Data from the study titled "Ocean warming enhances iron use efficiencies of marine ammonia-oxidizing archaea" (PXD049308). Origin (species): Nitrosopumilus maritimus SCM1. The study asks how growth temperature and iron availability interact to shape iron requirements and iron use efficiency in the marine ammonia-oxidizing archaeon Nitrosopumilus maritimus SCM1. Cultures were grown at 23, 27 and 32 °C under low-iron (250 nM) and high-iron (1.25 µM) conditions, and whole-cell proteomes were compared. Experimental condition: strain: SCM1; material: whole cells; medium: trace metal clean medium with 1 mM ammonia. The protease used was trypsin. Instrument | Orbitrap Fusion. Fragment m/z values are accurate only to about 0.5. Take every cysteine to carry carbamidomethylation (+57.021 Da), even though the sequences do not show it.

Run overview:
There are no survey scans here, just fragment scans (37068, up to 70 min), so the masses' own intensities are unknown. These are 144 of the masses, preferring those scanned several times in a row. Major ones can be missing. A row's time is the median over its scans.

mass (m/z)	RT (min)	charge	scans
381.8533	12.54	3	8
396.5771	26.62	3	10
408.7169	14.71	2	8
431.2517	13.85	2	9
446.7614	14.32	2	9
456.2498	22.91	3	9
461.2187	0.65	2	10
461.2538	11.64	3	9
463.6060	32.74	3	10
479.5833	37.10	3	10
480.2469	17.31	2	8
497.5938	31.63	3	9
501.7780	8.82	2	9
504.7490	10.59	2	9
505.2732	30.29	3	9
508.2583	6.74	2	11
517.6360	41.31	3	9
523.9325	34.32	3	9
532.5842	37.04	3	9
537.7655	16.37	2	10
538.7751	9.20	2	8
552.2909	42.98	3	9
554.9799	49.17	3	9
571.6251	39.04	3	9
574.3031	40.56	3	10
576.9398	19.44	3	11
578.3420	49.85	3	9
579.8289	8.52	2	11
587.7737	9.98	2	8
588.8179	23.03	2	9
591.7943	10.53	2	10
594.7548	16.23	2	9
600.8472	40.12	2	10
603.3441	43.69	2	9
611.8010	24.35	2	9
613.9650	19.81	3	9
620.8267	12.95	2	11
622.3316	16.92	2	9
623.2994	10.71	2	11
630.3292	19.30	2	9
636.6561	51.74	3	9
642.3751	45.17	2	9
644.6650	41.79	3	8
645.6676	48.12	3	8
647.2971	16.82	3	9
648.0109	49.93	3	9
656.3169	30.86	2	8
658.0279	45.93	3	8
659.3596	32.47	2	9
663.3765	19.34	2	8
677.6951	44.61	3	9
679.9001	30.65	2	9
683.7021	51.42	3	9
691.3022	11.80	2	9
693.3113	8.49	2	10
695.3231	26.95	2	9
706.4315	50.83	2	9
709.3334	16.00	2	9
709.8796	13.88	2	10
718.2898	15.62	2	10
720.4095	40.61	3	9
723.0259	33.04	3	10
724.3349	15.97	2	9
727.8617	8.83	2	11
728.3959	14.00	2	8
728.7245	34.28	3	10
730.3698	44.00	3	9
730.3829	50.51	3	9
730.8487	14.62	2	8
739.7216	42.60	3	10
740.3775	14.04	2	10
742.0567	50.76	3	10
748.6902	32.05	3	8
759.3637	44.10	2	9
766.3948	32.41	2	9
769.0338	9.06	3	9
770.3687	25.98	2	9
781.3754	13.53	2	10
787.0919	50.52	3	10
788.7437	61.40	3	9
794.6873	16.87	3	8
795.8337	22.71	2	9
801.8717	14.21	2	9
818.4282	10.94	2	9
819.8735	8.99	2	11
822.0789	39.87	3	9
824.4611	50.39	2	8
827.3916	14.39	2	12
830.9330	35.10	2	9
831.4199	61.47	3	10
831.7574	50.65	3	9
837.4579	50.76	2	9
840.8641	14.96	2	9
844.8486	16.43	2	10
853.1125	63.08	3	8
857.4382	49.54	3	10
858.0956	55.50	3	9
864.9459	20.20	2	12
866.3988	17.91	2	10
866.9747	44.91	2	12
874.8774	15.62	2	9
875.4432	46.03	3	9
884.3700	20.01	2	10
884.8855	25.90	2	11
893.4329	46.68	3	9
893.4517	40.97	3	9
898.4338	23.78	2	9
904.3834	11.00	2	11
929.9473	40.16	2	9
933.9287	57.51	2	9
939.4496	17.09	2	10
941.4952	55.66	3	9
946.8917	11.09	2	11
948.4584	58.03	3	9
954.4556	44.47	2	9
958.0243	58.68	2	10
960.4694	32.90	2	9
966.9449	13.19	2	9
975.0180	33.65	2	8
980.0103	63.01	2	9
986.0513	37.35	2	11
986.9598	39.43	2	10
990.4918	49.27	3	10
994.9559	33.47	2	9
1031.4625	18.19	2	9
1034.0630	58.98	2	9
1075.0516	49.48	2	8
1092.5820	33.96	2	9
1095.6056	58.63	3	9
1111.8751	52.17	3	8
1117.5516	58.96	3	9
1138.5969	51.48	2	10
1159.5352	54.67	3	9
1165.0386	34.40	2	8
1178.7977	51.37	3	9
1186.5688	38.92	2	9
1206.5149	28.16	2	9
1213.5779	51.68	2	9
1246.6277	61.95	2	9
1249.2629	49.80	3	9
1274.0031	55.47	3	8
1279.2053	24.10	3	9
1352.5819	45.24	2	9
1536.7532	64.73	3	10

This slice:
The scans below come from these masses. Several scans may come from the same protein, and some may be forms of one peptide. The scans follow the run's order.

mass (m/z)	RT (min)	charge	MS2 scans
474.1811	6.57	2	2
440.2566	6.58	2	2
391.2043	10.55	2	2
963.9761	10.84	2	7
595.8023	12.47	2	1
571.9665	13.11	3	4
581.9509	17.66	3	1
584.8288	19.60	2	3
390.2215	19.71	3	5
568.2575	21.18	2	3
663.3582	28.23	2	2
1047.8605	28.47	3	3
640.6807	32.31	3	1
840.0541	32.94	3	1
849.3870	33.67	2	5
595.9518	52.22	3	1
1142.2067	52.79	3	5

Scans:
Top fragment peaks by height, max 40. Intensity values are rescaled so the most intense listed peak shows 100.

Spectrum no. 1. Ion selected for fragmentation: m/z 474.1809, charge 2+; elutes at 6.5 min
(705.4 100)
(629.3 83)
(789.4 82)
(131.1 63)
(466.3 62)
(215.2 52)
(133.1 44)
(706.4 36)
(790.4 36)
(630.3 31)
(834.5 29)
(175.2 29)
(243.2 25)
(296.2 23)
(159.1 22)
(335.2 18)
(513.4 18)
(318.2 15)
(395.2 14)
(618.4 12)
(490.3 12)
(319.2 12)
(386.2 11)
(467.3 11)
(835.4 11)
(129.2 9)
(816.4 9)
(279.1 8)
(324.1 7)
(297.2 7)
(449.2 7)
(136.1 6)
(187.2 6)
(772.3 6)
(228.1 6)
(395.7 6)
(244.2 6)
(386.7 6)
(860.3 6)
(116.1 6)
Suggested sequence: SACYMCR (0.99)
Protein: Methionine adenosyltransferase (Nmar_0085, A9A124)
Assigned peaks: a2 at 131.1; imm(Y) at 136.1; b2 at 159.1; y1 at 175.2; y2-NH3 at 318.2; b3 at 319.2; y2 at 335.2; y5++ at 395.2; y3-NH3 at 449.2; y3 at 466.3; y3 iso1 at 467.3; y4 at 629.3; y4 iso1 at 630.3; y5-NH3 at 772.3; y5 at 789.4; y5 iso1 at 790.4; y6 at 860.3

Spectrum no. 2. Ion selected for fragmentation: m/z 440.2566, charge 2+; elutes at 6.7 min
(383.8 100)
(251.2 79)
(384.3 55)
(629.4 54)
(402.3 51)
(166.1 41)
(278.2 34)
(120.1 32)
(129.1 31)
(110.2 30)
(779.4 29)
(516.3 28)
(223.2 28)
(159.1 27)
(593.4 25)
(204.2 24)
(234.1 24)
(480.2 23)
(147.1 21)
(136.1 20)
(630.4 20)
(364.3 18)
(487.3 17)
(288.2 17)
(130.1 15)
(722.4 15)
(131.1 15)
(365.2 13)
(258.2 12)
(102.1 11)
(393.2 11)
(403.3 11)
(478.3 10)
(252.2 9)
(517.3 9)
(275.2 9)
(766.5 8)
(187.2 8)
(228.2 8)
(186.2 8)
Suggested sequence: IHINPTGK (0.99)
Protein: Methionine adenosyltransferase (Nmar_0085, A9A124)
Assigned peaks: imm(H) at 110.2; y1-H2O at 129.1; y1 at 147.1; y2-H2O at 186.2; y2-NH3 at 187.2; y2 at 204.2; a2 at 223.2; b2 at 251.2; y3-NH3 or b5++ at 288.2; b3 at 364.3; y7++ at 383.8; y4 at 402.3; y4 iso1 at 403.3; b4 at 478.3; y5 at 516.3; y5 iso1 at 517.3; y6 at 629.4; y6 iso1 at 630.4; y7 at 766.5

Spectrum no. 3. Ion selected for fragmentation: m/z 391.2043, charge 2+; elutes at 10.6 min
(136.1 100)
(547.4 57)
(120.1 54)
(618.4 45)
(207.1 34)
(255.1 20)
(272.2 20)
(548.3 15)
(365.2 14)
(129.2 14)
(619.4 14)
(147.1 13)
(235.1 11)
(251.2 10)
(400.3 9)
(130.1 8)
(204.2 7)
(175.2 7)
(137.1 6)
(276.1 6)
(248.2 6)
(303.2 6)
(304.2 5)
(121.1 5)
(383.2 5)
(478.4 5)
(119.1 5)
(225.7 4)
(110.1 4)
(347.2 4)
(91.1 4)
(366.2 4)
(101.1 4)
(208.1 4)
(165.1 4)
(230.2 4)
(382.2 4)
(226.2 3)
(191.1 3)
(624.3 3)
Suggested sequence: unknown

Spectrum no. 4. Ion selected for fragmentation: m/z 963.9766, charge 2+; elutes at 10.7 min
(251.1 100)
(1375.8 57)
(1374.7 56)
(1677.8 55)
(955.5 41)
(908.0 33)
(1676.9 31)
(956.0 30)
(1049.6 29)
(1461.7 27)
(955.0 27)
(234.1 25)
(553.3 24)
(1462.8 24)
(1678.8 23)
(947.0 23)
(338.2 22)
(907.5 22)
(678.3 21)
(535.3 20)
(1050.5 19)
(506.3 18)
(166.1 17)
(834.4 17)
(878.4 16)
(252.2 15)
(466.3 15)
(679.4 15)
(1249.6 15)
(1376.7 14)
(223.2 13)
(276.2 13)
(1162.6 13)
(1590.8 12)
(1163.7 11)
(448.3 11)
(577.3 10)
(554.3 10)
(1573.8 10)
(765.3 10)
Suggested sequence: LHSQSPDISQGVTATEEK (0.99)
Protein: Methionine adenosyltransferase (Nmar_0085, A9A124)
Assigned peaks: a2 at 223.2; b2-NH3 at 234.1; b2 at 251.1; y2 at 276.2; b3 at 338.2; b4-H2O at 448.3; b4 at 466.3; y4 at 506.3; b5-H2O at 535.3; b5 at 553.3; b5 iso1 at 554.3; y5 at 577.3; y6 at 678.3; b7 at 765.3; y8 at 834.4; b8 at 878.4; y17++ at 907.5; precursor-H2O++ at 955.0; y10 at 1049.6; y10 iso1 at 1050.5; y11 at 1162.6; y11 iso1 at 1163.7; b12 at 1249.6; y13 at 1374.7; y13 iso1 at 1375.8; y14 at 1461.7; y14 iso1 at 1462.8; y16 at 1676.9

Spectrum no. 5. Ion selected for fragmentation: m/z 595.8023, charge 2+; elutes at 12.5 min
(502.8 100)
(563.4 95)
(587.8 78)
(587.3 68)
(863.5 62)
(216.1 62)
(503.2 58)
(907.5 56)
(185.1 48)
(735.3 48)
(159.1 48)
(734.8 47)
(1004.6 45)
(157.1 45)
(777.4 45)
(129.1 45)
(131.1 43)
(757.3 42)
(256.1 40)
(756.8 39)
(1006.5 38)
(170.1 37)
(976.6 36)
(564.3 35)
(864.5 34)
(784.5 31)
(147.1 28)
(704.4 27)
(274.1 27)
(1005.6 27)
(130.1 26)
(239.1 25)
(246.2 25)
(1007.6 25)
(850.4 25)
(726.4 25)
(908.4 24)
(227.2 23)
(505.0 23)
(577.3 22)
Suggested sequence: WPGATDPYKR (0.90)
Protein: Uncharacterized protein (Nmar_1505, A9A4U7)
Assigned peaks: y1-H2O at 157.1; a2 at 256.1; y9++ at 502.8; y4 at 563.4; y4 iso1 at 564.3; y7 at 850.4; y8 at 907.5; y8 iso1 at 908.4; y9 at 1004.6; y9 iso1 at 1005.6

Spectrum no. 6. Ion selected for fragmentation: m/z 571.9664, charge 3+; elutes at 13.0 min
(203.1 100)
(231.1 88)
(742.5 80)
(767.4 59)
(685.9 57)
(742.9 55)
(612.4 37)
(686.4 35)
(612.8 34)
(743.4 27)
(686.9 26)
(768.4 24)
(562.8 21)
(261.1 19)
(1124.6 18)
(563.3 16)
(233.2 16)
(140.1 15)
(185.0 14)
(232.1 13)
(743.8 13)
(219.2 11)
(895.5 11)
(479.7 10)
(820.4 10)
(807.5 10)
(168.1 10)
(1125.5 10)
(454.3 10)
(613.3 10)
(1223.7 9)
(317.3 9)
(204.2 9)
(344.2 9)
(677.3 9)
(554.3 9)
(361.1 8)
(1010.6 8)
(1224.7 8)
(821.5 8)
Suggested sequence: TEIFVNDKPSEHGLK (0.99)
Protein: Uncharacterized protein (Nmar_1505, A9A4U7)
Assigned peaks: a2 at 203.1; b2 at 231.1; y3 at 317.3; b3 at 344.2; y4 at 454.3; y10++ at 562.8; y11++ at 612.4; y12++ at 685.9; y13++ at 742.5; y7 at 767.4; y7 iso1 at 768.4; y8 at 895.5; y9 at 1010.6; y10 at 1124.6; y10 iso1 at 1125.5; y11 at 1223.7; y11 iso1 at 1224.7

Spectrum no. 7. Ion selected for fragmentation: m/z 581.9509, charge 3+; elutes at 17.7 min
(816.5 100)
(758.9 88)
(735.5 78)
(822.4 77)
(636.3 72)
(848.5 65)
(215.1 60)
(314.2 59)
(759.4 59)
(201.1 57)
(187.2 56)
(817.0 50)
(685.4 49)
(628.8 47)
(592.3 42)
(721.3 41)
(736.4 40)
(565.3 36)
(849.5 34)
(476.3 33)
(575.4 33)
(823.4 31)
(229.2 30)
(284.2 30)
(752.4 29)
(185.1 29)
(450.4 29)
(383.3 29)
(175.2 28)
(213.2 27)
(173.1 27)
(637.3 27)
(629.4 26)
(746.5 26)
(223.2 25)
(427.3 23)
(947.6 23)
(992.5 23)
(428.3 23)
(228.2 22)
Suggested sequence: AEVQPNIGITEECQR (0.99)
Protein: Uncharacterized protein (Nmar_1505, A9A4U7)
Assigned peaks: a2 at 173.1; y1 at 175.2; b2 at 201.1; y4 at 592.3; y5 at 721.3; b7 at 752.4; y6 at 822.4; y6 iso1 at 823.4; y8 at 992.5

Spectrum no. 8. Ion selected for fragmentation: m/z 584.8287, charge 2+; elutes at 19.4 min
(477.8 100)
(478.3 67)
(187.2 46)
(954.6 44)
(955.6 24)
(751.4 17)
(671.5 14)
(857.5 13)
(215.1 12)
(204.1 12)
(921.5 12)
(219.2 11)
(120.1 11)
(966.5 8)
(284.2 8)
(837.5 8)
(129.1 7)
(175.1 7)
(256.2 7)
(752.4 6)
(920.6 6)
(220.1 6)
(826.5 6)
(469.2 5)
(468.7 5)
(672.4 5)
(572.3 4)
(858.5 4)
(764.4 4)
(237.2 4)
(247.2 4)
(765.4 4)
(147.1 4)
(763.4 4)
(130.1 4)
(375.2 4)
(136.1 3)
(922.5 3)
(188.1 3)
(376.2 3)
Suggested sequence: TLPWVRPDGK (0.99)
Protein: Methionine adenosyltransferase (Nmar_0085, A9A124)
Assigned peaks: y1-H2O at 129.1; y1 at 147.1; a2 at 187.2; y2 at 204.1; b2 at 215.1; a3 at 284.2; y8++ at 477.8; y5 at 572.3; y6 at 671.5; y6 iso1 at 672.4; y7 at 857.5; y7 iso1 at 858.5; y8 at 954.6; y8 iso1 at 955.6

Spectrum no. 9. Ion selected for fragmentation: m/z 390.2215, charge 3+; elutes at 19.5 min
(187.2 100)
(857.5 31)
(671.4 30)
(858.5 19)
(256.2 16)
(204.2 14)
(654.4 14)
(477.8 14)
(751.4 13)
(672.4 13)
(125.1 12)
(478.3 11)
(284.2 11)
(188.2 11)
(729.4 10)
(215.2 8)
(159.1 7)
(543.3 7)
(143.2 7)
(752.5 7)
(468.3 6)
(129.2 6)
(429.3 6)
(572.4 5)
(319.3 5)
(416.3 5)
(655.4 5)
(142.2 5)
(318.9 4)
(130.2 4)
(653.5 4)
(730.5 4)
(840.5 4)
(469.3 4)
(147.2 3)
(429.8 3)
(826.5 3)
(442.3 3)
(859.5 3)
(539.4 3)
The same neutral mass as scan 8, at another charge and at about the same time. Recurring here: scan 8's b2, y1, y2, y5, y6, y7 and y8++.
Suggested sequence: TLPWVRPDGK (0.99)
Protein: Methionine adenosyltransferase (Nmar_0085, A9A124)
Assigned peaks: y1-H2O at 129.2; y1 at 147.2; imm(W) at 159.1; a2 at 187.2; y2 at 204.2; b2 at 215.2; a3 at 284.2; y3 at 319.3; y4 at 416.3; y7++ at 429.3; y8++ at 477.8; y5 at 572.4; y6-NH3 at 654.4; y6-NH3 iso1 at 655.4; y6 at 671.4; y6 iso1 at 672.4; y7-NH3 at 840.5; y7 at 857.5; y7 iso1 at 858.5

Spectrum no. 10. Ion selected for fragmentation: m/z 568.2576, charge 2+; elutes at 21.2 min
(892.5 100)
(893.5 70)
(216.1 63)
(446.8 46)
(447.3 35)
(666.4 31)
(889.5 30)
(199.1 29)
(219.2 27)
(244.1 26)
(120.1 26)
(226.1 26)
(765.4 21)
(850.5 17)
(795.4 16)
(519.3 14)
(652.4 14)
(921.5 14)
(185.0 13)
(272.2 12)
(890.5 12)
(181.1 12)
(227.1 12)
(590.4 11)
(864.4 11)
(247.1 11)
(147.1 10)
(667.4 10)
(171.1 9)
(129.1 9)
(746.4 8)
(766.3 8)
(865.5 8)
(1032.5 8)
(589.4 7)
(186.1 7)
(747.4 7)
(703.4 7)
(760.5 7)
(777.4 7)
Suggested sequence: NEPEFGWEK (0.99)
Protein: Methionine adenosyltransferase (Nmar_0085, A9A124)
Assigned peaks: imm(F) at 120.1; y1-H2O at 129.1; y1 at 147.1; a2 at 216.1; b2-H2O at 226.1; b2 at 244.1; y7++ at 446.8; y4 at 519.3; a5 at 589.4; y5 at 666.4; y5 iso1 at 667.4; y6-H2O at 777.4; y6 at 795.4; y7 at 892.5; y7 iso1 at 893.5

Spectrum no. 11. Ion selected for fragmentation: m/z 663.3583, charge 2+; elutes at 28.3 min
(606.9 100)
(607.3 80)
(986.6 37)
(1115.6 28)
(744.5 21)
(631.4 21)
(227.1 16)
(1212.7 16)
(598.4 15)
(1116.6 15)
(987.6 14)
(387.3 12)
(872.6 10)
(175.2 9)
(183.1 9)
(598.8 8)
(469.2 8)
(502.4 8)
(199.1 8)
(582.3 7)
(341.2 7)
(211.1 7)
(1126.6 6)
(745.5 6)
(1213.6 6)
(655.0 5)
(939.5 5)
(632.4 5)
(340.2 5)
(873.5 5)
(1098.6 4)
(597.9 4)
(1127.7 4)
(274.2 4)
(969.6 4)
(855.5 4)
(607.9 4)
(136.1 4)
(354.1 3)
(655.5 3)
Suggested sequence: IPENQIEDLVR (0.99)
Protein: Methionine adenosyltransferase (Nmar_0085, A9A124)
Assigned peaks: y1 at 175.2; a2 at 183.1; b2 at 211.1; y2 at 274.2; b3 at 340.2; y3 at 387.3; y4 at 502.4; b5 at 582.3; y10-H2O++ at 597.9; y10++ at 606.9; y5 at 631.4; y5 iso1 at 632.4; y6 at 744.5; y6 iso1 at 745.5; y7-NH3 at 855.5; y7 at 872.6; y7 iso1 at 873.5; b8 at 939.5; y8-NH3 at 969.6; y8 at 986.6; y8 iso1 at 987.6; y9-NH3 at 1098.6; y9 at 1115.6; y9 iso1 at 1116.6; y10 at 1212.7; y10 iso1 at 1213.6

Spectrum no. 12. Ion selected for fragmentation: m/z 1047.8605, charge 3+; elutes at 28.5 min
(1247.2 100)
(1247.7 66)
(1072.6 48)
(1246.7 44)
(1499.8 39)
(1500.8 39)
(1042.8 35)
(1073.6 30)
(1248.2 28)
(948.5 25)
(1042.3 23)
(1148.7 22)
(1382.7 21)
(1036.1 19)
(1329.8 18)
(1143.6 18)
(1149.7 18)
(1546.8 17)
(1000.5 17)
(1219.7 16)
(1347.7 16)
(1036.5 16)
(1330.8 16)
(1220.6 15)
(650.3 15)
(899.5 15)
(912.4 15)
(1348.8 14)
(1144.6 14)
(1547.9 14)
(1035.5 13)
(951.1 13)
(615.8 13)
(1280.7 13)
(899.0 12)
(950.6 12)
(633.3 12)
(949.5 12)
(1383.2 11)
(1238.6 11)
Suggested sequence: YEDNKPTGIETVVVSTQHAPEISQEEIK (0.90)
Protein: Methionine adenosyltransferase (Nmar_0085, A9A124)
Assigned peaks: b5-NH3 at 633.3; b5 at 650.3; y26+++ at 950.6; b19++ at 1035.5; y9 at 1072.6; y9 iso1 at 1073.6; y10 at 1143.6; y10 iso1 at 1144.6; b21++ at 1148.7; y23++ at 1246.7; y11 at 1280.7; b12 at 1347.7; b12 iso1 at 1348.8

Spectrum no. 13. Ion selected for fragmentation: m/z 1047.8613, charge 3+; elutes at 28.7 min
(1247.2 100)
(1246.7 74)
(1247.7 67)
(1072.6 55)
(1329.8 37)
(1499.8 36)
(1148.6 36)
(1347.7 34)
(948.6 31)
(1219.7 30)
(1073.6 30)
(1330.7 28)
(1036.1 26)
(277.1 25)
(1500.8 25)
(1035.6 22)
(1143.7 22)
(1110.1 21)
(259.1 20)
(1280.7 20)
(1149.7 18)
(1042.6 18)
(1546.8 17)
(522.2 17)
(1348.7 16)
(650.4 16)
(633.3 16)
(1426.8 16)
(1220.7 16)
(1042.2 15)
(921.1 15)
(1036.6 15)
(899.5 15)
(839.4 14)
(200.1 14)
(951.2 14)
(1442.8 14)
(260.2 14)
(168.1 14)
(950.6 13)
Same precursor as scan 12 and at about the same time. Shared peaks include scan 12's b12, b19++, b21++, y9, y10, y11, y23++ and y26+++.
Suggested sequence: YEDNKPTGIETVVVSTQHAPEISQEEIK (0.90)
Protein: Methionine adenosyltransferase (Nmar_0085, A9A124)
Assigned peaks: b4 at 522.2; b5-NH3 at 633.3; b5 at 650.4; y26+++ at 950.6; b19++ at 1035.6; precursor-H2O+++ at 1042.2; y9 at 1072.6; y9 iso1 at 1073.6; y20-H2O++ at 1110.1; y10 at 1143.7; b21++ at 1148.6; y23++ at 1246.7; y11 at 1280.7; b12 at 1347.7; b12 iso1 at 1348.7

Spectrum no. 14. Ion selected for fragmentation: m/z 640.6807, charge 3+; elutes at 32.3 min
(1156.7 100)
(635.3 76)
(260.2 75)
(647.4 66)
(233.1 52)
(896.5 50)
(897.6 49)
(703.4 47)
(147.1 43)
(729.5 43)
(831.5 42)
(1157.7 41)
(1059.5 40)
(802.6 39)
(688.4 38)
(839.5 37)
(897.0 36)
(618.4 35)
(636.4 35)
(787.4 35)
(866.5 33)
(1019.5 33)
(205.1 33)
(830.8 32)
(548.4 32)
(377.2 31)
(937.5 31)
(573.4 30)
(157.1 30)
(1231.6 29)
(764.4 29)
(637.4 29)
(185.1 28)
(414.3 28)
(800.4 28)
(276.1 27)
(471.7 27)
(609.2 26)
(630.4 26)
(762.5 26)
Suggested sequence: KNFDMKPSGIVSQLDLK (0.99)
Protein: Methionine adenosyltransferase (Nmar_0085, A9A124)
Assigned peaks: y1 at 147.1; y2 at 260.2; b11++ at 609.2; y6 at 703.4; b6 at 764.4; y7 at 802.6; b15++ at 830.8; y15++ at 839.5; y16++ at 896.5; y10 at 1059.5; y11 at 1156.7; y11 iso1 at 1157.7

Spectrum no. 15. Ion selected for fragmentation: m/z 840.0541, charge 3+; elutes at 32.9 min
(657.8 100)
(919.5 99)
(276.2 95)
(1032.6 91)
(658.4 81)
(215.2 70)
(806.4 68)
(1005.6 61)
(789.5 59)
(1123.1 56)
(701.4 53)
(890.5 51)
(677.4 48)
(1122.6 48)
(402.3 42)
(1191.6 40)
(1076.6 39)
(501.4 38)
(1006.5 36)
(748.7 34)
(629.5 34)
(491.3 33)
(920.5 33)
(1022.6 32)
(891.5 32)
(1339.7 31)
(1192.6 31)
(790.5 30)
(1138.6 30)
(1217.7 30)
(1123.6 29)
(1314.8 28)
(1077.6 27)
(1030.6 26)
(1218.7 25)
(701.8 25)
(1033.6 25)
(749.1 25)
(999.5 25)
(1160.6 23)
Suggested sequence: EIGYDNKDLMFDADTCQVNLR via the M+1 peak (0.90)
Protein: Methionine adenosyltransferase (Nmar_0085, A9A124)
Assigned peaks: a2 at 215.2; y3 at 402.3; y4 at 501.4; y5 at 629.5; y6 at 789.5; y6 iso1 at 790.5; y7 at 890.5; y7 iso1 at 891.5; y8 at 1005.6; y8 iso1 at 1006.5; b9-H2O at 1030.6; y9 at 1076.6; y9 iso1 at 1077.6; y10 at 1191.6; y10 iso1 at 1192.6

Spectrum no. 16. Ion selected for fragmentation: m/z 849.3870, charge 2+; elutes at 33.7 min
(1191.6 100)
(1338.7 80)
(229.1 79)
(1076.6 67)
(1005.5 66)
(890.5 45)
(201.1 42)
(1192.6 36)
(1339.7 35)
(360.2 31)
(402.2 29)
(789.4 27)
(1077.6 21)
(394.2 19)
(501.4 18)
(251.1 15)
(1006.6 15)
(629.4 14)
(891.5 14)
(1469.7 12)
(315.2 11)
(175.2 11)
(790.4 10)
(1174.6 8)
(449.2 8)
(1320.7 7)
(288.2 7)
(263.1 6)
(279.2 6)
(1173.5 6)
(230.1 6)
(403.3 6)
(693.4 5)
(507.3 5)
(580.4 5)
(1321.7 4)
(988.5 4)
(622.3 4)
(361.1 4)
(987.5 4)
Suggested sequence: DLMFDADTCQVNLR (0.99)
Protein: Methionine adenosyltransferase (Nmar_0085, A9A124)
Assigned peaks: y1 at 175.2; a2 at 201.1; b2 at 229.1; y2 at 288.2; b3 at 360.2; b3 iso1 at 361.1; y3 at 402.2; y3 iso1 at 403.3; y4 at 501.4; b4 at 507.3; b5 at 622.3; y5 at 629.4; b6 at 693.4; y6 at 789.4; y6 iso1 at 790.4; y7 at 890.5; y7 iso1 at 891.5; y8-H2O at 987.5; y8-NH3 at 988.5; y8 at 1005.5; y8 iso1 at 1006.6; y9 at 1076.6; y9 iso1 at 1077.6; y10-H2O at 1173.5; y10-NH3 at 1174.6; y10 at 1191.6; y10 iso1 at 1192.6; y11-H2O at 1320.7; y11 at 1338.7; y11 iso1 at 1339.7; y12 at 1469.7

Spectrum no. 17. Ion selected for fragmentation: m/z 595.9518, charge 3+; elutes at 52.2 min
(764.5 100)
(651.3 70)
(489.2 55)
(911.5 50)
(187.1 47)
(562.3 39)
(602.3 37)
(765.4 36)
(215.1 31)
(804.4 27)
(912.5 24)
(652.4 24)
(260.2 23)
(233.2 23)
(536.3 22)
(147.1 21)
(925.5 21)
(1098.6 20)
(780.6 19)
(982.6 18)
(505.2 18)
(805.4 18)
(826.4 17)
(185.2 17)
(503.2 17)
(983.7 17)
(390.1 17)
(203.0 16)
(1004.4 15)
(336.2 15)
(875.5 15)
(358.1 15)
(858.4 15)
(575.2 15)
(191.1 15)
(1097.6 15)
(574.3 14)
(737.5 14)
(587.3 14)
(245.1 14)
Suggested sequence: VCDNISDAFLDEFLK (0.99)
Protein: Methionine adenosyltransferase (Nmar_0085, A9A124)
Assigned peaks: y1 at 147.1; b4++ at 245.1; y2 at 260.2; b4 at 489.2; y4 at 536.3; a5 at 574.3; b5 at 602.3; y5 at 651.3; y5 iso1 at 652.4; y6 at 764.5; y6 iso1 at 765.4; b7 at 804.4; b7 iso1 at 805.4; b8-NH3 at 858.4; b8 at 875.5; y7 at 911.5; y7 iso1 at 912.5; y8 at 982.6; b9-H2O at 1004.4; y9 at 1097.6

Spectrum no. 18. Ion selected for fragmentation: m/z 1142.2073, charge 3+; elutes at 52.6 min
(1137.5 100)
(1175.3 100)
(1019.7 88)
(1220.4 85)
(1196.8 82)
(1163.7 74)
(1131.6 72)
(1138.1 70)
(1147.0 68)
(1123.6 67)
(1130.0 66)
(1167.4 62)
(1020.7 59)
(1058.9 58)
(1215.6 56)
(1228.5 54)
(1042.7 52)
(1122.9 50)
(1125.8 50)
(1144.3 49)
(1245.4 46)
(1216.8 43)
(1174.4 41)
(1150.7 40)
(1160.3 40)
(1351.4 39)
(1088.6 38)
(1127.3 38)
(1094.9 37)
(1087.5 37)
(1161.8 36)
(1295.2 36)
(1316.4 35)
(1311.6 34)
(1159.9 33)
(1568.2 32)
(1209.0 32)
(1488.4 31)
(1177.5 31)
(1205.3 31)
Suggested sequence: EQGAGDQGLMFGYATNETQEFMPMPILLAHK (0.60) / other (0.40)
Protein: Methionine adenosyltransferase (Nmar_0085, A9A124), if the peptide is right
Assigned peaks: y9 at 1019.7; y9 iso1 at 1020.7; b21++ at 1138.1; y10 at 1150.7

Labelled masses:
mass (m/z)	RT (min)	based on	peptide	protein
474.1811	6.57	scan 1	SACYMCR	Methionine adenosyltransferase (A9A124)
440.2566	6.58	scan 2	IHINPTGK	Methionine adenosyltransferase (A9A124)
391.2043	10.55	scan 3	unassigned	-
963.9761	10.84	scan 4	LHSQSPDISQGVTATEEK	Methionine adenosyltransferase (A9A124)
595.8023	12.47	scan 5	WPGATDPYKR	Uncharacterized protein (A9A4U7)
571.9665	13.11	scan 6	TEIFVNDKPSEHGLK	Uncharacterized protein (A9A4U7)
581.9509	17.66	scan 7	AEVQPNIGITEECQR	Uncharacterized protein (A9A4U7)
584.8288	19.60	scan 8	TLPWVRPDGK	Methionine adenosyltransferase (A9A124)
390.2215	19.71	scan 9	TLPWVRPDGK	Methionine adenosyltransferase (A9A124)
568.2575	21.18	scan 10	NEPEFGWEK	Methionine adenosyltransferase (A9A124)
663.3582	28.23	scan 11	IPENQIEDLVR	Methionine adenosyltransferase (A9A124)
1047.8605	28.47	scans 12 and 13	YEDNKPTGIETVVVSTQHAPEISQEEIK	Methionine adenosyltransferase (A9A124)
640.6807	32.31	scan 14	KNFDMKPSGIVSQLDLK	Methionine adenosyltransferase (A9A124)
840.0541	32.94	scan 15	EIGYDNKDLMFDADTCQVNLR via the M+1 peak	Methionine adenosyltransferase (A9A124)
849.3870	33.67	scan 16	DLMFDADTCQVNLR	Methionine adenosyltransferase (A9A124)
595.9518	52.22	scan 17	VCDNISDAFLDEFLK	Methionine adenosyltransferase (A9A124)
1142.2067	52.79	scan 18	EQGAGDQGLMFGYATNETQEFMPMPILLAHK (uncertain)	Methionine adenosyltransferase (A9A124), if the peptide is right

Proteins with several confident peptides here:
- Scans 1, 2, 4, 8, 9, 10, 11, 12, 13, 14, 15, 16 and 17: 11 peptides of Methionine adenosyltransferase (Nmar_0085, A9A124). These scans cover residues 20-34, 79-117, 161-170, 177-204, 226-233, 277-283, 324-351 and 367-375 of its 388 residues. Scan 18 may belong here too.
- Scans 5, 6 and 7: 3 peptides of Uncharacterized protein (Nmar_1505, A9A4U7). These scans cover residues 3-12, 72-86 and 128-142 of its 172 residues.